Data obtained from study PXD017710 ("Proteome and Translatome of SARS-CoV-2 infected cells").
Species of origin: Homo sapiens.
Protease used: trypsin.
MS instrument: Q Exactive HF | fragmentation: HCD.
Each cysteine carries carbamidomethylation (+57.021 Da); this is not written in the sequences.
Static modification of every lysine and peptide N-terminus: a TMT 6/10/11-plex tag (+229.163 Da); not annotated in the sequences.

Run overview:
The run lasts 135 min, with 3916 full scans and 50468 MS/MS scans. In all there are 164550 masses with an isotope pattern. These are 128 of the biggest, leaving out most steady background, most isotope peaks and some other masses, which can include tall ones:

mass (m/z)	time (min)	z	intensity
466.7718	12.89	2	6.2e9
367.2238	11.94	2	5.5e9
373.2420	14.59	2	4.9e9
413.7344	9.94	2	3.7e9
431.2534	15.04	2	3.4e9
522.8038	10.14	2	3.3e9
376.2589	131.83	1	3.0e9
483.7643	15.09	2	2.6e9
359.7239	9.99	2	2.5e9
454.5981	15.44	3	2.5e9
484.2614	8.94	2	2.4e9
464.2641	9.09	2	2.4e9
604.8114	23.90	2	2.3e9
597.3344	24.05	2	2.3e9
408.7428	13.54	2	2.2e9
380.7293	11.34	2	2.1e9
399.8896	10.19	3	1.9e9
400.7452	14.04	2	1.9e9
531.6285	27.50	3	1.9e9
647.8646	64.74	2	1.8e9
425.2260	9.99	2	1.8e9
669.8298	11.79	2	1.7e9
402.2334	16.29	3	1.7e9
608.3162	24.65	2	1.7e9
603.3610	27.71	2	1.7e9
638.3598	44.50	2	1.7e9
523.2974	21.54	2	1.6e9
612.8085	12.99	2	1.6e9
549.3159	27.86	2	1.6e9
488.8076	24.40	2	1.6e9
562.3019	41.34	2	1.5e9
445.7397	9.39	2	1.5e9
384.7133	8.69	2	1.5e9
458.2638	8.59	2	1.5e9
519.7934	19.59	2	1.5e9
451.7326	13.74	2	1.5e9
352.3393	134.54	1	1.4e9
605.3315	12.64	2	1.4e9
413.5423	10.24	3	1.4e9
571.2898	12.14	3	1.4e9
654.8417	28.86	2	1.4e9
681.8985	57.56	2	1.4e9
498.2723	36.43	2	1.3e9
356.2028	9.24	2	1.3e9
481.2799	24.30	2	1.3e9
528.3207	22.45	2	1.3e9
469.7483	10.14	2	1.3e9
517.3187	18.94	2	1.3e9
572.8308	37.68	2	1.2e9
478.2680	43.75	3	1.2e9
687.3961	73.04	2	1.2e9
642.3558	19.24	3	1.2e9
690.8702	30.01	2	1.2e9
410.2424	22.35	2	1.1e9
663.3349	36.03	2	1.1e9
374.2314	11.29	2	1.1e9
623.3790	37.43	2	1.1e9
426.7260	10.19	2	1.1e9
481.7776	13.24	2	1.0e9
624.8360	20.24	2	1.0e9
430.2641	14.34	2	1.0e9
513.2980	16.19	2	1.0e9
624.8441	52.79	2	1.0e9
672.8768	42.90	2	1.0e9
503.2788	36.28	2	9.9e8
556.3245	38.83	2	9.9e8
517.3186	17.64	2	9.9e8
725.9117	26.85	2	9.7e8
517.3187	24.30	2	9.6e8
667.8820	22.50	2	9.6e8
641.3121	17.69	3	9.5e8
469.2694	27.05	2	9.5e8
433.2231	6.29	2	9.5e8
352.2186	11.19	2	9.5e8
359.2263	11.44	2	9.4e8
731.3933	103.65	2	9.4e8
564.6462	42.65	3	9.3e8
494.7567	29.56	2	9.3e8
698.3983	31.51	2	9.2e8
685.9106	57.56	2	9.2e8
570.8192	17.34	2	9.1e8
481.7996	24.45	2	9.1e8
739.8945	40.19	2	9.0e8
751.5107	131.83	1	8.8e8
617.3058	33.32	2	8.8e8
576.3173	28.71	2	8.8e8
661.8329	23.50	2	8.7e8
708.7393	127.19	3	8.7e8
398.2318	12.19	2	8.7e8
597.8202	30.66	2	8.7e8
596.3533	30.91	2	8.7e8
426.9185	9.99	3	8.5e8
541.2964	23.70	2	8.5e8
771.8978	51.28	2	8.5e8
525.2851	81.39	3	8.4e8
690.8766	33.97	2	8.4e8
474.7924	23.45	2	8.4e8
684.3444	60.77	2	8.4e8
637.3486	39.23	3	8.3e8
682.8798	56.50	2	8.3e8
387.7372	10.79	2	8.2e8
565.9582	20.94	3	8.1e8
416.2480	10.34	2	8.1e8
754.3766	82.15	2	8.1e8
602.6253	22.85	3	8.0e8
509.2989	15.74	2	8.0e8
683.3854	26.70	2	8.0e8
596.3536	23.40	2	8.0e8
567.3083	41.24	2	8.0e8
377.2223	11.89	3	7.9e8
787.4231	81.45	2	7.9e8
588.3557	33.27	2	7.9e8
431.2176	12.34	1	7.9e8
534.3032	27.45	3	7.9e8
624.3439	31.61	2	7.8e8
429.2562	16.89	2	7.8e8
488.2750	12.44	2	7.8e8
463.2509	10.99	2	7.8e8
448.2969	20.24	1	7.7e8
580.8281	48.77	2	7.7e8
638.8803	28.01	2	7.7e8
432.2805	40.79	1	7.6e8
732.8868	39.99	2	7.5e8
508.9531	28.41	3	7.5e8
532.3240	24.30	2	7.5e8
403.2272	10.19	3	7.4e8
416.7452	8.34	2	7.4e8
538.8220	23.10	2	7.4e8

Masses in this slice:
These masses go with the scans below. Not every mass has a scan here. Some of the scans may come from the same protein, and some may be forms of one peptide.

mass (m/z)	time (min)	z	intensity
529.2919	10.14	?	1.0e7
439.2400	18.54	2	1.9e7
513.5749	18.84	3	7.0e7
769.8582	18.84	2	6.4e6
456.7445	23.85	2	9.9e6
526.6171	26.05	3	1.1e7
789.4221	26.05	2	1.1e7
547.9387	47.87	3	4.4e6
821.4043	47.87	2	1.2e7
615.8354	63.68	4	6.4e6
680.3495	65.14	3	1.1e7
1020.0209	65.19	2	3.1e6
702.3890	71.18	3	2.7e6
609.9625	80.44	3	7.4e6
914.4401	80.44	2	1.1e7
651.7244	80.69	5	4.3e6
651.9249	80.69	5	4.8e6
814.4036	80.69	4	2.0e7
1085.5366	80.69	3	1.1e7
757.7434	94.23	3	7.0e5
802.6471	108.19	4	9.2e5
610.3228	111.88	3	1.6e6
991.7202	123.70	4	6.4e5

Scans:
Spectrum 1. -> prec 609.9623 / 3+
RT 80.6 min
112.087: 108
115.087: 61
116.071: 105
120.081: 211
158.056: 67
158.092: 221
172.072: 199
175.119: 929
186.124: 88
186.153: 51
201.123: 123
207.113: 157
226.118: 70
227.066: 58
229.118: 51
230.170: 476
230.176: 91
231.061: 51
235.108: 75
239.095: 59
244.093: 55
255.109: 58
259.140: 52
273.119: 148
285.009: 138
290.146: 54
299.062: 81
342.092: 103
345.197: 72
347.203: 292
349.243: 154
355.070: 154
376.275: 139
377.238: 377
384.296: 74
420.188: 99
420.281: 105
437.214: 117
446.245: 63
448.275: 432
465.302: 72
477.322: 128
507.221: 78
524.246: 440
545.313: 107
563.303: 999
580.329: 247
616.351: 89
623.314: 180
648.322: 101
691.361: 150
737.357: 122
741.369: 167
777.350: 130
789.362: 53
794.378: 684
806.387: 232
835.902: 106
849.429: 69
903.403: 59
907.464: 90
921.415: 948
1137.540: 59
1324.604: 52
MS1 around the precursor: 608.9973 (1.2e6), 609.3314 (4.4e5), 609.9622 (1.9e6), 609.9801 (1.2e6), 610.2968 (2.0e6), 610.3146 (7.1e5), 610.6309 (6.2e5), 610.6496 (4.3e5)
Peak assignments: 175.119: y1, 290.146: y2, 437.214: y3, 524.246: y4, 623.314: y5, 737.357: y6, 794.378: y7, 907.464: y8, 377.238: b1, 448.275: b2, 563.303: b3, 691.361: b4, 806.387: b5, 921.415: b6, 158.092: y1-NH3, 273.119: y2-NH3, 420.188: y3-NH3, 507.221: y4-NH3, 777.350: y7-NH3, 789.362: b5-NH3, 903.403: b6-H2O, 349.243: a1, 420.281: a2, 172.072: int GN, 201.123: int DI-CO, 207.113: int SF-CO, 229.118: int DI, 231.061: int DD, 235.108: int SF, 244.093: int DQ, 112.087: immonium R-NH3, 120.081: immonium F, 230.170: tag ion
Shortlist:
- FADQDDIGNVSFDR, probability 99%
From: Serine/threonine-protein phosphatase 6 regulatory subunit 3 (PPP6R3, Q5H9R7)

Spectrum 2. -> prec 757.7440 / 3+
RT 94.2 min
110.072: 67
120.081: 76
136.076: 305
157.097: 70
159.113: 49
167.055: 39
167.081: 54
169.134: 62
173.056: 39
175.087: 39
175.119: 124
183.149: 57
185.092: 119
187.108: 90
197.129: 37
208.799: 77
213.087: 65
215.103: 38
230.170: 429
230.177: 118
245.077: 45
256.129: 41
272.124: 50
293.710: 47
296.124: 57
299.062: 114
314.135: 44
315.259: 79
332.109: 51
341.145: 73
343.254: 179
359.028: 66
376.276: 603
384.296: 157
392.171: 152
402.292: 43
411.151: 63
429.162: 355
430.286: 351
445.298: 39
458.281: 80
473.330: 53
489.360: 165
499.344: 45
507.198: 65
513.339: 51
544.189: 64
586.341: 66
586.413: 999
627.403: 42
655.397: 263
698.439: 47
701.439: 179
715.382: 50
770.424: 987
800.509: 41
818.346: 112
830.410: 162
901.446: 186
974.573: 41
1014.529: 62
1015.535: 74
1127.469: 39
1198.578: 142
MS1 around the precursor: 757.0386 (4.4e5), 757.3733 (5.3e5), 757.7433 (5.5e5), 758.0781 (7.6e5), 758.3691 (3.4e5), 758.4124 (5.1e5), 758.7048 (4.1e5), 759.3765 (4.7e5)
Peak assignments: 376.276: y1, 489.360: y2, 586.413: y3, 293.710: y3++, 701.439: y4, 800.509: y5, 974.573: y7, 343.254: b1, 430.286: b2, 655.397: b4, 770.424: b5, 1198.578: b9, 315.259: a1, 402.292: a2, 499.344: a3, 627.403: a4, 157.097: int SP-CO, 159.113: int VS-CO, 167.081: int SP-H2O, 185.092: int SP, 187.108: int VS, 213.087: int DP, 215.103: int DV, 245.077: int ED, 296.124: int PSE-H2O, 314.135: int PSE, 332.109: int SED, 341.145: int PQD, 429.162: int DPSE, 230.170: tag ion
Shortlist:
- LSPQDPSEDVSSVDPLK, probability 99%
From: HCLS1-binding protein 3 (HS1BP3, Q53T59)

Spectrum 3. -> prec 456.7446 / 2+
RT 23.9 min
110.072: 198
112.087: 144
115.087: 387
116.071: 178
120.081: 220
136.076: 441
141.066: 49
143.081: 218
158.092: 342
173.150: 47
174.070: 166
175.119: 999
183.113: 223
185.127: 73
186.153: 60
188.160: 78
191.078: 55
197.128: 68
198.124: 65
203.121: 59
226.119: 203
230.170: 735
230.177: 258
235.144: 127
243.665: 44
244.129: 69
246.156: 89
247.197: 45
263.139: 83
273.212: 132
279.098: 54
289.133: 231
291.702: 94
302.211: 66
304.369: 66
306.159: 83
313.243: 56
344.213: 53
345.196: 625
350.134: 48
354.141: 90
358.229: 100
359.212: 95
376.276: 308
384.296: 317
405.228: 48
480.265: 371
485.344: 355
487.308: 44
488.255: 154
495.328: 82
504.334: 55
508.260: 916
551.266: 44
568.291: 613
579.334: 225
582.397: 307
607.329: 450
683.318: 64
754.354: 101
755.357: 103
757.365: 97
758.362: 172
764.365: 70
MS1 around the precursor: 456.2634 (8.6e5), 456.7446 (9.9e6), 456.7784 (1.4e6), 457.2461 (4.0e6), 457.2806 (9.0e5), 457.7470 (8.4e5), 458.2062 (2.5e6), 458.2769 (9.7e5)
Peak assignments: -
Shortlist: not identified

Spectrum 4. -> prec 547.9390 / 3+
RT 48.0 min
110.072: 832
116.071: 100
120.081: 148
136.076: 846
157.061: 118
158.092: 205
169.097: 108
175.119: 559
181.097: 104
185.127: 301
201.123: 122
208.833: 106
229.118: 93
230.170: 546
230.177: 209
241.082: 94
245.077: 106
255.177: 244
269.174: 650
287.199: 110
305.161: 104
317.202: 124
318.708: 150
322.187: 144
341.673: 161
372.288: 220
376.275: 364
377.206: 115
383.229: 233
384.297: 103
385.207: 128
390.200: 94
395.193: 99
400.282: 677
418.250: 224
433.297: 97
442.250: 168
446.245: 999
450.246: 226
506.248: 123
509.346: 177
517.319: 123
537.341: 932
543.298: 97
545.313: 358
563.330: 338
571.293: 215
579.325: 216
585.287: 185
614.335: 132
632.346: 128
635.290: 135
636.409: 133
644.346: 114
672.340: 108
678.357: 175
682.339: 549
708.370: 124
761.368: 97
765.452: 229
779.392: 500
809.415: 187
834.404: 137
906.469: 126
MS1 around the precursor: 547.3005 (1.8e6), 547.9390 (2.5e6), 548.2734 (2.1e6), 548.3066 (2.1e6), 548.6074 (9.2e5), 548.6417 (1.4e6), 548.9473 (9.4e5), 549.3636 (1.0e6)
Peak assignments: 175.119: y1, 579.325: y4, 708.370: y5, 809.415: y6, 906.469: y7, 377.206: b1, 506.248: b2, 635.290: b3, 158.092: y1-NH3, 442.250: b2-CH4SO, 571.293: b3-CH4SO, 672.340: b4-CH4SO, 136.076: immonium Y, 230.170: tag ion
Shortlist:
- M[Oxidation]EETPTEYLQR, probability 98%
From: ATP-binding cassette sub-family F member 1 (ABCF1, Q8NE71)

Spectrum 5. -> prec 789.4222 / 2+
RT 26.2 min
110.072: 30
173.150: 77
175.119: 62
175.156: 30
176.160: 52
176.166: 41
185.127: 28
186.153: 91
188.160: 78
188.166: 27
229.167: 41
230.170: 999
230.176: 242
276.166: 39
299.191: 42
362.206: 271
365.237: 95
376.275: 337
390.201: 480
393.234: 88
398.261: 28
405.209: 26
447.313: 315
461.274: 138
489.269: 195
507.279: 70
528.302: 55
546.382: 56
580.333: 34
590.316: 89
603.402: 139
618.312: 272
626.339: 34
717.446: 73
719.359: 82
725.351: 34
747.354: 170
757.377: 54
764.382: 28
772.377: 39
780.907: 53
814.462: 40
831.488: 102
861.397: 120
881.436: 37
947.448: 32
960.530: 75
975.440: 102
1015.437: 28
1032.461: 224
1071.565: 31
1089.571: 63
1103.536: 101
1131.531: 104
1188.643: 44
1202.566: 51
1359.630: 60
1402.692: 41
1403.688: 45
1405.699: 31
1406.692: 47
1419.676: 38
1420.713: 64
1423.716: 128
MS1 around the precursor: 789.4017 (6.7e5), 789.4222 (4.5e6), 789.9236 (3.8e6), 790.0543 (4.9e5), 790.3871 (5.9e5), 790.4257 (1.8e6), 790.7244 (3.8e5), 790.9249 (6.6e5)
Peak assignments: 376.275: y1, 447.313: y2, 546.382: y3, 603.402: y4, 717.446: y5, 831.488: y6, 960.530: y7, 1089.571: y8, 1188.643: y9, 390.201: b1, 489.269: b2, 618.312: b3, 747.354: b4, 861.397: b5, 975.440: b6, 1032.461: b7, 1131.531: b8, 1202.566: b9, 814.462: y6-NH3, 1071.565: y8-H2O, 1015.437: b7-NH3, 362.206: a1, 461.274: a2, 590.316: a3, 719.359: a4, 947.448: a6, 1103.536: a8, 780.907: p-NH3++, 230.170: tag ion
Shortlist:
- CVEENNGVAK, probability 99%
From: Neutral amino acid transporter B(0) (SLC1A5, Q15758)

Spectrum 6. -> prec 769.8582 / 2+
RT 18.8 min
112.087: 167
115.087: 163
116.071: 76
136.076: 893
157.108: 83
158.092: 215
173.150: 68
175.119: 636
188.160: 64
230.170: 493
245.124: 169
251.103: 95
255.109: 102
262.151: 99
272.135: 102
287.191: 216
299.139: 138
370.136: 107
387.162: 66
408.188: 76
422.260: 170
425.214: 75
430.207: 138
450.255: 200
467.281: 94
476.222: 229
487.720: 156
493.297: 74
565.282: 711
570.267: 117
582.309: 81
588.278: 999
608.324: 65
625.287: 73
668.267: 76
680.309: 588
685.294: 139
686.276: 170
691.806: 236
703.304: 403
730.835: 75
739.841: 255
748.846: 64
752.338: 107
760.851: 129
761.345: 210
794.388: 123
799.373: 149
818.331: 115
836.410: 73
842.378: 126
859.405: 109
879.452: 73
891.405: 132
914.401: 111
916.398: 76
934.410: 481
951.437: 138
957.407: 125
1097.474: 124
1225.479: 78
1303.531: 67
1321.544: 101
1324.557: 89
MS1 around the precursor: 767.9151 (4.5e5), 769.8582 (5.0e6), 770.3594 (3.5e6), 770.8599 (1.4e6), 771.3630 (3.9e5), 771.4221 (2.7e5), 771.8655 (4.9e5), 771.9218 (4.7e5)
Peak assignments: 175.119: y1, 262.151: y2, 425.214: y3, 588.278: y4, 703.304: y5, 859.405: y6, 430.207: y6++, 487.720: y7++, 287.191: b1, 450.255: b2, 565.282: b3, 680.309: b4, 836.410: b5, 951.437: b6, 476.222: b6++, 157.108: y1-H2O, 158.092: y1-NH3, 245.124: y2-NH3, 408.188: y3-NH3, 570.267: y4-H2O, 685.294: y5-H2O, 686.276: y5-NH3, 842.378: y6-NH3, 957.407: y7-NH3, 934.410: b6-NH3, 1097.474: b7-NH3, 422.260: a2, 760.851: p-H2O++, 761.345: p-NH3++, 251.103: int YS, 272.135: int DR, 387.162: int DDR, 112.087: immonium R-NH3, 136.076: immonium Y, 230.170: tag ion
Shortlist:
- GYDDRDYYSR, probability 99%
From: Transformer-2 protein homolog beta (TRA2B, P62995)

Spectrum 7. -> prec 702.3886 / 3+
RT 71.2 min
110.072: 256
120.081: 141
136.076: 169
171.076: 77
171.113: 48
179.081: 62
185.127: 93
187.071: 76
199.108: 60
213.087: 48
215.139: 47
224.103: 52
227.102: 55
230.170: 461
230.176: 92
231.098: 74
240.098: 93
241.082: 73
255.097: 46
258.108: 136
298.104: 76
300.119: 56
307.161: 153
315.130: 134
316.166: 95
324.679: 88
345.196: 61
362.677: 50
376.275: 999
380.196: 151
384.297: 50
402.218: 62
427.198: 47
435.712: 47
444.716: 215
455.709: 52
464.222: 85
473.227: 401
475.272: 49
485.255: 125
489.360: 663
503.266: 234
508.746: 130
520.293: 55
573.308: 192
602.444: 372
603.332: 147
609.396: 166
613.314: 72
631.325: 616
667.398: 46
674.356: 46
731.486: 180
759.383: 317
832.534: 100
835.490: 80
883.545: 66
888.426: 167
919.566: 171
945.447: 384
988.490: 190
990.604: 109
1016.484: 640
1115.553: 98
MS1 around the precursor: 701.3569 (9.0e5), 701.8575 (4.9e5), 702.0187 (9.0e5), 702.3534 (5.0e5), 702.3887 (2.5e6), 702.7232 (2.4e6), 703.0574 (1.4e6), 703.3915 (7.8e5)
Peak assignments: 376.275: y1, 489.360: y2, 602.444: y3, 731.486: y4, 832.534: y5, 919.566: y6, 990.604: y7, 345.196: b1, 402.218: b2, 503.266: b3, 631.325: b4, 759.383: b5, 888.426: b6, 945.447: b7, 1016.484: b8, 1115.553: b9, 485.255: b3-H2O, 613.314: b4-H2O, 475.272: a3, 603.332: a4, 988.490: a8, 171.113: int AV, 187.071: int EG, 213.087: int TE-H2O, 231.098: int TE, 240.098: int QE-H2O, 258.108: int QE, 315.130: int QEG, 230.170: tag ion
Shortlist:
- DGTQQEGAVASTELLK, probability 99%
From: Kin of IRRE-like protein 1 (KIRREL1, Q96J84)

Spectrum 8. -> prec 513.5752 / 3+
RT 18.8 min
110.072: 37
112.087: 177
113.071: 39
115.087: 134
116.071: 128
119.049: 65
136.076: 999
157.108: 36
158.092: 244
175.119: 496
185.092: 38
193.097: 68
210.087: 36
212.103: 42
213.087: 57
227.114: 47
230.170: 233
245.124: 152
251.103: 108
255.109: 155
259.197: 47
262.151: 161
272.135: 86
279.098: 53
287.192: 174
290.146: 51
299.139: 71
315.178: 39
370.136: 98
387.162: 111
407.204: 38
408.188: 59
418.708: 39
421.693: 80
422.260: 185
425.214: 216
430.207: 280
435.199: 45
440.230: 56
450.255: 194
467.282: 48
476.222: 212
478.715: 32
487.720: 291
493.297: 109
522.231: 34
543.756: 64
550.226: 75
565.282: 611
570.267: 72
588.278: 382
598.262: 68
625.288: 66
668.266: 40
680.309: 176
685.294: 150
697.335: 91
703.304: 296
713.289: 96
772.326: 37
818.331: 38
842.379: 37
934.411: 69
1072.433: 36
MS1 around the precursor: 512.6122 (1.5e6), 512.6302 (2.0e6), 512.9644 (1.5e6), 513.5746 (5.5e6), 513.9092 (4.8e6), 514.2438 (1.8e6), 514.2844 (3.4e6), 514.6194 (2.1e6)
Same neutral mass as scan 6, in a different charge state and at about the same time. Shared peaks include scan 6's b6++, y1, y2, y3, y4, y5, y6++ and y7++.
Peak assignments: 175.119: y1, 262.151: y2, 425.214: y3, 588.278: y4, 703.304: y5, 430.207: y6++, 487.720: y7++, 287.192: b1, 450.255: b2, 565.282: b3, 680.309: b4, 418.708: b5++, 476.222: b6++, 157.108: y1-H2O, 158.092: y1-NH3, 245.124: y2-NH3, 407.204: y3-H2O, 408.188: y3-NH3, 570.267: y4-H2O, 685.294: y5-H2O, 842.379: y6-NH3, 421.693: y6-NH3++, 478.715: y7-H2O++, 1072.433: y8-NH3, 934.411: b6-NH3, 259.197: a1, 422.260: a2, 251.103: int YS, 272.135: int DR, 279.098: int YD, 387.162: int DDR, 435.199: int RDY, 550.226: int YDDR, 598.262: int RDYY, 112.087: immonium R-NH3, 136.076: immonium Y, 230.170: tag ion
Shortlist:
- GYDDRDYYSR, probability 99%
From: Transformer-2 protein homolog beta (TRA2B, P62995)

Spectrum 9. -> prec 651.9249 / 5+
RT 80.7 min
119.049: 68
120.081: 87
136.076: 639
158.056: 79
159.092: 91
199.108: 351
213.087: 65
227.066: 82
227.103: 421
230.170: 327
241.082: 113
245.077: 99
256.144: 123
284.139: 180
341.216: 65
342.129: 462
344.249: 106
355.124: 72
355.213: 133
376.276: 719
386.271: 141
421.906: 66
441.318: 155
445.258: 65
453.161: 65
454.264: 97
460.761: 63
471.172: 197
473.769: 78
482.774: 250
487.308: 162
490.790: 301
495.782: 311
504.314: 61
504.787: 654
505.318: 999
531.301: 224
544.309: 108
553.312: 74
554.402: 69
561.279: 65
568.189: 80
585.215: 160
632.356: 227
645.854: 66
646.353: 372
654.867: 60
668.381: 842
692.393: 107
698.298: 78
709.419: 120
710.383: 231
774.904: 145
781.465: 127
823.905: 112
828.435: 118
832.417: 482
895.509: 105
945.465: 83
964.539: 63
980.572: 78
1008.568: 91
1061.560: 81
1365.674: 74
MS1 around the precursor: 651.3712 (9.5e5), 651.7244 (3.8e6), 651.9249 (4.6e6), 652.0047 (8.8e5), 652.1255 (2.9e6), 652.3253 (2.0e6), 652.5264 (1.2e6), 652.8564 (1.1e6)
Peak assignments: 376.276: y1, 505.318: y2, 668.381: y3, 781.465: y4, 895.509: y5, 1365.674: y9, 386.271: b1, 709.419: b4, 355.213: b4++, 454.264: b6++, 1008.568: b7, 504.787: b7++, 553.312: b8++, 646.353: b9++, 710.383: b10++, 774.904: b11++, 832.417: b12++, 945.465: b14++, 487.308: y2-H2O, 692.393: b4-NH3, 445.258: b6-H2O++, 495.782: b7-H2O++, 544.309: b8-H2O++, 823.905: b12-NH3++, 980.572: a7, 199.108: int PT, 213.087: int DP, 227.066: int ED-H2O, 227.103: int PE, 245.077: int ED, 256.144: int PW-CO, 284.139: int PW, 342.129: int EDP, 471.172: int EDPE, 585.215: int PEDEN, 698.298: int PEDENL, 136.076: immonium Y, 159.092: immonium W, 230.170: tag ion
Shortlist:
- RPPEPTTPWQEDPEPEDENLYEK selected as M+1, probability 99%
From: NADH dehydrogenase [ubiquinone] 1 beta subcomplex subunit 11, mitochondrial (NDUFB11, Q9NX14)

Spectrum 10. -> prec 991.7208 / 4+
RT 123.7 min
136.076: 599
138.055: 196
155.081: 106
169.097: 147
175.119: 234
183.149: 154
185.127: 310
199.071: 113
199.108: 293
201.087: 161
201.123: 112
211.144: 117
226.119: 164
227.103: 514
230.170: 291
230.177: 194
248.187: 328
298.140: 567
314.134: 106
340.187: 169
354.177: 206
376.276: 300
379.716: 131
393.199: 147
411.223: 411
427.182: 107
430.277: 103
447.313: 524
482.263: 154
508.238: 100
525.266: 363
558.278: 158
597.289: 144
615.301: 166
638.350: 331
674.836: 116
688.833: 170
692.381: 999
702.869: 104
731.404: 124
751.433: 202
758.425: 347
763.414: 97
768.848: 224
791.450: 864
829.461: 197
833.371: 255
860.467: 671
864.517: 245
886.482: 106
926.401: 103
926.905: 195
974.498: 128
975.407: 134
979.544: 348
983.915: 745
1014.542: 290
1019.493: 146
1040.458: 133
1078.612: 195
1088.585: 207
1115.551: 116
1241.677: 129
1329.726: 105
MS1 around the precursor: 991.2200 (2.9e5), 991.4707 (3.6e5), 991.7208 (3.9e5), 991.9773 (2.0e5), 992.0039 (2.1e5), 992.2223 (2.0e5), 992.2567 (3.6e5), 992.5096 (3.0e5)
Peak assignments: 175.119: y1, 430.277: y4, 731.404: y7, 1019.493: y9, 758.425: b6, 829.461: b7, 886.482: b8, 1014.542: b9, 136.076: immonium Y, 230.170: tag ion
Shortlist:
- VVGSADAGQYNLEITDAELSDDASYECQATEAALR selected as M+2, probability 60%
From: Kin of IRRE-like protein 1 (KIRREL1, Q96J84), if the peptide is right

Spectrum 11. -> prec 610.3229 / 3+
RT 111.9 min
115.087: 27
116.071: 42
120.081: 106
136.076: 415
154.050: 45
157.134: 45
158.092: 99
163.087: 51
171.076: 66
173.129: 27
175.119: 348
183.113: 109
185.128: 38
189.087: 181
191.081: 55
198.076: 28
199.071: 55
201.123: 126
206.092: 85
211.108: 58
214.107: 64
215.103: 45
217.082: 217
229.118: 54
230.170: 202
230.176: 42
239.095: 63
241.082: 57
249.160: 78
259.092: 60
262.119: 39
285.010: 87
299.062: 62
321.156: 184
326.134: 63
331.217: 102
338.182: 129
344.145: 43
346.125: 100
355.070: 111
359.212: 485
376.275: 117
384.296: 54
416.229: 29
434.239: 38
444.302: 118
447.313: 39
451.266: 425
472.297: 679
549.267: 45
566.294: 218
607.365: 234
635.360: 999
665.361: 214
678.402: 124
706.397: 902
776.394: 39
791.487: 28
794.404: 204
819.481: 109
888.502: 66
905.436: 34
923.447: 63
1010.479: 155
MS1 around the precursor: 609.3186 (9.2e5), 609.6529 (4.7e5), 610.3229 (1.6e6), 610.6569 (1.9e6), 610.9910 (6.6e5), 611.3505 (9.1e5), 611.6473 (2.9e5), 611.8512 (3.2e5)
Peak assignments: 175.119: y1, 338.182: y2, 451.266: y3, 566.294: y4, 665.361: y5, 794.404: y6, 923.447: y7, 1010.479: y8, 359.212: b1, 472.297: b2, 635.360: b3, 706.397: b4, 819.481: b5, 158.092: y1-NH3, 321.156: y2-NH3, 434.239: y3-NH3, 549.267: y4-NH3, 776.394: y6-H2O, 905.436: y7-H2O, 888.502: b6-H2O, 331.217: a1, 444.302: a2, 607.365: a3, 678.402: a4, 791.487: a5, 157.134: int AI-CO, 173.129: int IS-CO, 183.113: int IS-H2O, 185.128: int AI, 189.087: int SE-CO, 199.071: int SE-H2O, 201.123: int IS, 211.108: int EV-H2O, 215.103: int VD, 217.082: int SE, 229.118: int EV, 241.082: int EE-H2O, 259.092: int EE, 326.134: int EVD-H2O, 344.145: int EVD, 346.125: int SEE, 136.076: immonium Y, 230.170: tag ion
Shortlist:
- ELYAISEEVDLYR, probability 99%
From: Protein FAM83F (FAM83F, Q8NEG4)

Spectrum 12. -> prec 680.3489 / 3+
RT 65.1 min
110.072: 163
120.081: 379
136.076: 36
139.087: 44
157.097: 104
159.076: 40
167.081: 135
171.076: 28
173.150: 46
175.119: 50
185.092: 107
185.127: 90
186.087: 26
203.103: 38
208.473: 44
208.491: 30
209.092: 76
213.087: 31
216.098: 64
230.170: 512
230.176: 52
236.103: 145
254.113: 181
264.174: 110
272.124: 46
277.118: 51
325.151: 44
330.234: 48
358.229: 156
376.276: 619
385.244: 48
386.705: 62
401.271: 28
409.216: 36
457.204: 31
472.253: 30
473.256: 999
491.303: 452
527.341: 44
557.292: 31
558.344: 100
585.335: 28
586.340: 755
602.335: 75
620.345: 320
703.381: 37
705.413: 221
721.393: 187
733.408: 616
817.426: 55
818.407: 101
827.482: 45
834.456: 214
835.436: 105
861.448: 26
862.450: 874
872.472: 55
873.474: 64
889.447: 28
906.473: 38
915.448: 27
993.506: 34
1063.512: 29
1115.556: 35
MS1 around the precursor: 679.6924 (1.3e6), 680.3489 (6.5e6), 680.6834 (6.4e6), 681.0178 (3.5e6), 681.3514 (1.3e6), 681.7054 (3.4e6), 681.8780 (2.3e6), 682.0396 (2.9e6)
Peak assignments: 376.276: y1, 491.303: y2, 620.345: y3, 721.393: y4, 835.436: y5, 906.473: y6, 993.506: y7, 358.229: b1, 473.256: b2, 586.340: b3, 733.408: b4, 862.450: b5, 602.335: y3-H2O, 703.381: y4-H2O, 817.426: y5-H2O, 818.407: y5-NH3, 409.216: y5-H2O++, 889.447: y6-NH3, 1063.512: y8-NH3, 1115.556: b8-H2O, 330.234: a1, 558.344: a3, 705.413: a4, 834.456: a5, 157.097: int PS-CO, 159.076: int SA, 167.081: int PS-H2O, 185.092: int PS, 186.087: int AN, 216.098: int NT, 254.113: int PSS-H2O, 272.124: int PSS, 277.118: int FE, 457.204: int PSSAN, 120.081: immonium F, 230.170: tag ion
Shortlist:
- QDLFEPSSANTEDK, probability 99%
From: Serine/threonine-protein phosphatase 6 regulatory subunit 3 (PPP6R3, Q5H9R7)

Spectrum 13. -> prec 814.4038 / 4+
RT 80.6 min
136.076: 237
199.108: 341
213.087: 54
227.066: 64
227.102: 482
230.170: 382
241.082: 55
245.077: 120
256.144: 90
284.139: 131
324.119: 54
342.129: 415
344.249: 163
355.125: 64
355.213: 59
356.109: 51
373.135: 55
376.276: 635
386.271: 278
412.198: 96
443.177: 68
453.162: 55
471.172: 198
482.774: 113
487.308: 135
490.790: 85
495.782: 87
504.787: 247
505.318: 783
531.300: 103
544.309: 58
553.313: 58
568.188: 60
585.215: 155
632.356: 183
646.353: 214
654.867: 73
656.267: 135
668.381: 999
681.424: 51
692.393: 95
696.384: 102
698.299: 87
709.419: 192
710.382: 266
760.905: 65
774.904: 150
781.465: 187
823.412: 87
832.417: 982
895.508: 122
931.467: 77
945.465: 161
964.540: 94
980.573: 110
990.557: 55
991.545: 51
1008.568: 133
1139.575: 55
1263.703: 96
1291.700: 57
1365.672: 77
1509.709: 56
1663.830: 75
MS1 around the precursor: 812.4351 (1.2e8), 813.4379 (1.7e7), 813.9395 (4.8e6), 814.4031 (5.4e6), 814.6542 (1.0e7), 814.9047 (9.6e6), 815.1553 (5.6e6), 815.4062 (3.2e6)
Peak assignments: 376.276: y1, 505.318: y2, 668.381: y3, 781.465: y4, 895.508: y5, 1139.575: y7, 1365.672: y9, 386.271: b1, 709.419: b4, 355.213: b4++, 1008.568: b7, 504.787: b7++, 553.313: b8++, 1291.700: b9, 646.353: b9++, 710.382: b10++, 774.904: b11++, 1663.830: b12, 832.417: b12++, 945.465: b14++, 487.308: y2-H2O, 692.393: b4-NH3, 990.557: b7-H2O, 991.545: b7-NH3, 495.782: b7-H2O++, 544.309: b8-H2O++, 823.412: b12-H2O++, 681.424: a4, 980.573: a7, 1263.703: a9, 199.108: int PT, 213.087: int DP, 227.066: int ED-H2O, 227.102: int PE, 245.077: int ED, 256.144: int PW-CO, 284.139: int PW, 324.119: int EDP-H2O, 342.129: int EDP, 355.125: int QED-H2O, 373.135: int QED, 412.198: int PWQ, 471.172: int EDPE, 585.215: int PEDEN, 656.267: int PWQED, 698.299: int PEDENL, 136.076: immonium Y, 230.170: tag ion
Shortlist:
- RPPEPTTPWQEDPEPEDENLYEK, probability 99%
From: NADH dehydrogenase [ubiquinone] 1 beta subcomplex subunit 11, mitochondrial (NDUFB11, Q9NX14)

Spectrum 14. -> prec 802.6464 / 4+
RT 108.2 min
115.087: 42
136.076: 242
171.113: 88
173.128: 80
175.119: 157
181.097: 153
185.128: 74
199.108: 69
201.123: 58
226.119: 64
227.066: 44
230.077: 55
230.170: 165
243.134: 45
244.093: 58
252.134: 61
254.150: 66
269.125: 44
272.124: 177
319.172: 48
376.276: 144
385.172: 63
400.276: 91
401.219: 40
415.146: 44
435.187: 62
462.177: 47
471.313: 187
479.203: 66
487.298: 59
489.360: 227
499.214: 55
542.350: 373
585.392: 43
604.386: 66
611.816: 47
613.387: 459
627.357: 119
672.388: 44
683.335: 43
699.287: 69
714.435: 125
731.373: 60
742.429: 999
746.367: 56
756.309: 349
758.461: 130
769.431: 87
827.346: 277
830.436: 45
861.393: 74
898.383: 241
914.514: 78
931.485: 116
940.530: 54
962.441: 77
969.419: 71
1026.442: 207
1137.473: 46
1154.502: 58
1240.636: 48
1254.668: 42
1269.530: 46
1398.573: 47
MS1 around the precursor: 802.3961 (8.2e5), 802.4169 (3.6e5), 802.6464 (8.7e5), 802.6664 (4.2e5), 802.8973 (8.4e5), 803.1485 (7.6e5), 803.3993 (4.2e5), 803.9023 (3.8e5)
Peak assignments: 175.119: y1, 319.172: y3, 479.203: y4, 699.287: y6, 756.309: y7, 827.346: y8, 898.383: y9, 969.419: y10, 1026.442: y11, 1154.502: y12, 1269.530: y13, 1398.573: y14, 400.276: b2, 471.313: b3, 542.350: b4, 613.387: b5, 742.429: b6, 940.530: b8, 1240.636: b12, 462.177: y4-NH3, 1137.473: y12-NH3, 585.392: a5, 714.435: a6, 171.113: int GL, 173.128: int SI-CO, 181.097: int PT-H2O, 185.128: int LA, 199.108: int PT, 201.123: int SI, 230.077: int N[Deamidated]GG, 243.134: int IE, 244.093: int DQ, 272.124: int AAE, 385.172: int PTAN[Deamidated], 499.214: int PTAN[Deamidated]GG, 136.076: immonium Y, 230.170: tag ion
Shortlist:
- GLAAAEPTAN[Deamidated]GGLALASIEDQGAAAGGYCGSR selected as M+1, probability 90%
From: Neutral amino acid transporter B(0) (SLC1A5, Q15758)

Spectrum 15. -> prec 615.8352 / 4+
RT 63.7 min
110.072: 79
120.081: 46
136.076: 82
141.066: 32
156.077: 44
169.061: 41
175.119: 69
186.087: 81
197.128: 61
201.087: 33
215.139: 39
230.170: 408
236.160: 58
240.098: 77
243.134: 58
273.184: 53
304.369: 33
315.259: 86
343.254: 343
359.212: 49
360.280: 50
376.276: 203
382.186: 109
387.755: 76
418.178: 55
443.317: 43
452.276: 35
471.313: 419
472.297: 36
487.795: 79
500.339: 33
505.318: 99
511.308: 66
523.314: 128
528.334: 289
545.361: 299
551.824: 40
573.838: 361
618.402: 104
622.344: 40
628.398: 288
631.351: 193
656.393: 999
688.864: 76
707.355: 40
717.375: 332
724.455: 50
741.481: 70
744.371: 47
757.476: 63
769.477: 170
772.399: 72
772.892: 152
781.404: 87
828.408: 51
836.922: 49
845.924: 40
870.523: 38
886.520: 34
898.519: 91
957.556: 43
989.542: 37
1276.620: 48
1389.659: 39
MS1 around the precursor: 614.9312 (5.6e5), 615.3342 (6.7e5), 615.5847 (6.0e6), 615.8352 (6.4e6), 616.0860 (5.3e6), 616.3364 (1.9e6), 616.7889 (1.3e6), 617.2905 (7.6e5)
Peak assignments: 376.276: y1, 505.318: y2, 618.402: y3, 387.755: y4++, 452.276: y5++, 487.795: y6++, 523.314: y7++, 573.838: y8++, 631.351: y9++, 688.864: y10++, 717.375: y11++, 781.404: y12++, 845.924: y13++, 343.254: b1, 471.313: b2, 528.334: b3, 656.393: b4, 769.477: b5, 898.519: b6, 757.476: y4-NH3, 886.520: y5-NH3, 957.556: y6-NH3, 622.344: y9-H2O++, 772.399: y12-H2O++, 772.892: y12-NH3++, 836.922: y13-H2O++, 511.308: b3-NH3, 315.259: a1, 443.317: a2, 500.339: a3, 628.398: a4, 741.481: a5, 870.523: a6, 186.087: int QG, 201.087: int AE, 215.139: int LE-CO, 243.134: int LE, 230.170: tag ion
Shortlist:
- LQGQLEQGDDTAAERLEK selected as M+1, probability 99%
From: ATP-binding cassette sub-family F member 1 (ABCF1, Q8NE71)

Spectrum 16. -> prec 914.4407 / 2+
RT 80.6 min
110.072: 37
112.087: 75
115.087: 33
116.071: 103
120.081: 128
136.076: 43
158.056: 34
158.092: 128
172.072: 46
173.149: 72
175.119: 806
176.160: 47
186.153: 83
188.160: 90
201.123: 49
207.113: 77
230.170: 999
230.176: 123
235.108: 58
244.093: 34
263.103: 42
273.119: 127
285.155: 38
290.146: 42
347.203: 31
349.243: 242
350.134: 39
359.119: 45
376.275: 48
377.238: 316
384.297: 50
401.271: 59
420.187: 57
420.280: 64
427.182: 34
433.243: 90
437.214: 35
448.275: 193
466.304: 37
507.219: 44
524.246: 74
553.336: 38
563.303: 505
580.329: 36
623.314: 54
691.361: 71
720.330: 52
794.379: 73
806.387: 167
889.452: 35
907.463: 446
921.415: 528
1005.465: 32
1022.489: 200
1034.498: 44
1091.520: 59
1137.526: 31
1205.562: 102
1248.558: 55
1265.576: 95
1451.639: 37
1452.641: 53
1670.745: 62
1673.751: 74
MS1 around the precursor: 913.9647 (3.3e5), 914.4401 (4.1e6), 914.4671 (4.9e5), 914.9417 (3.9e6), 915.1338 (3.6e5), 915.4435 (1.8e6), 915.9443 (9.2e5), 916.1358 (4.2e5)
Same neutral mass as scan 1, at another charge and at about the same time. The peaks in common include that scan's b6, y1, y2, y3, y4, y5, y7 and y8.
Peak assignments: 175.119: y1, 290.146: y2, 437.214: y3, 524.246: y4, 623.314: y5, 794.379: y7, 907.463: y8, 1022.489: y9, 1137.526: y10, 1265.576: y11, 1451.639: y13, 377.238: b1, 448.275: b2, 563.303: b3, 691.361: b4, 806.387: b5, 921.415: b6, 1034.498: b7, 1091.520: b8, 1205.562: b9, 158.092: y1-NH3, 273.119: y2-NH3, 420.187: y3-NH3, 507.219: y4-NH3, 720.330: y6-NH3, 889.452: y8-H2O, 1005.465: y9-NH3, 1248.558: y11-NH3, 349.243: a1, 420.280: a2, 172.072: int GN, 207.113: int SF-CO, 235.108: int SF, 244.093: int DQ, 263.103: int FD, 285.155: int IGN, 350.134: int SFD, 359.119: int DQD, 112.087: immonium R-NH3, 120.081: immonium F, 230.170: tag ion, 1452.641: y13 iso1
Shortlist:
- FADQDDIGNVSFDR, probability 99%
From: Serine/threonine-protein phosphatase 6 regulatory subunit 3 (PPP6R3, Q5H9R7)

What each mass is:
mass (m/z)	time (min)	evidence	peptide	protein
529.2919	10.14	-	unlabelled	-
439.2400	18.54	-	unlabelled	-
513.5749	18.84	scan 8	GYDDRDYYSR	TRA2B
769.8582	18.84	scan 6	GYDDRDYYSR	TRA2B
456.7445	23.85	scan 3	unlabelled	-
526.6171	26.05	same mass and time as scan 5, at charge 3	CVEENNGVAK	SLC1A5
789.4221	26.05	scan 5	CVEENNGVAK	SLC1A5
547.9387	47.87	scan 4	M[Oxidation]EETPTEYLQR	ABCF1
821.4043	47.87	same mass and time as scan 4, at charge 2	M[Oxidation]EETPTEYLQR	ABCF1
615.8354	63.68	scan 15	LQGQLEQGDDTAAERLEK selected as M+1	ABCF1
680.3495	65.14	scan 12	QDLFEPSSANTEDK	PPP6R3
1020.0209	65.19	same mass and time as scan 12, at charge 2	QDLFEPSSANTEDK	PPP6R3
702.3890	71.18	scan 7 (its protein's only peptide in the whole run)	DGTQQEGAVASTELLK	KIRREL1 (rests on one peptide)
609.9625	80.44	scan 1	FADQDDIGNVSFDR	PPP6R3
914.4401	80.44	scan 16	FADQDDIGNVSFDR	PPP6R3
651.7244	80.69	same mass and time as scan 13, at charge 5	RPPEPTTPWQEDPEPEDENLYEK	NDUFB11
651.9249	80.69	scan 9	RPPEPTTPWQEDPEPEDENLYEK selected as M+1	NDUFB11
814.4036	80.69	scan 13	RPPEPTTPWQEDPEPEDENLYEK	NDUFB11
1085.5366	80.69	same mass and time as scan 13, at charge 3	RPPEPTTPWQEDPEPEDENLYEK	NDUFB11
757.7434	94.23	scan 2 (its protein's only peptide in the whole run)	LSPQDPSEDVSSVDPLK	HS1BP3 (rests on one peptide)
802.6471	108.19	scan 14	GLAAAEPTAN[Deamidated]GGLALASIEDQGAAAGGYCGSR selected as M+1	SLC1A5
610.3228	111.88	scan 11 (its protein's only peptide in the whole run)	ELYAISEEVDLYR	FAM83F (rests on one peptide)
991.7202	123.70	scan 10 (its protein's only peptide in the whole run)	VVGSADAGQYNLEITDAELSDDASYECQATEAALR selected as M+2 (uncertain)	KIRREL1, if the peptide is right (rests on one peptide)

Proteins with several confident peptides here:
- Scans 1, 12 and 16: 2 peptides of Serine/threonine-protein phosphatase 6 regulatory subunit 3 (PPP6R3, Q5H9R7). These scans cover residues 569-582 and 659-672 of its 873 residues.
- Scans 4 and 15: 2 peptides of ATP-binding cassette sub-family F member 1 (ABCF1, Q8NE71). These scans cover residues 397-414 and 703-713 of its 845 residues.
- Scans 5 and 14: 2 peptides of Neutral amino acid transporter B(0) (SLC1A5, Q15758). These scans cover residues 11-42 and 363-372 of its 541 residues.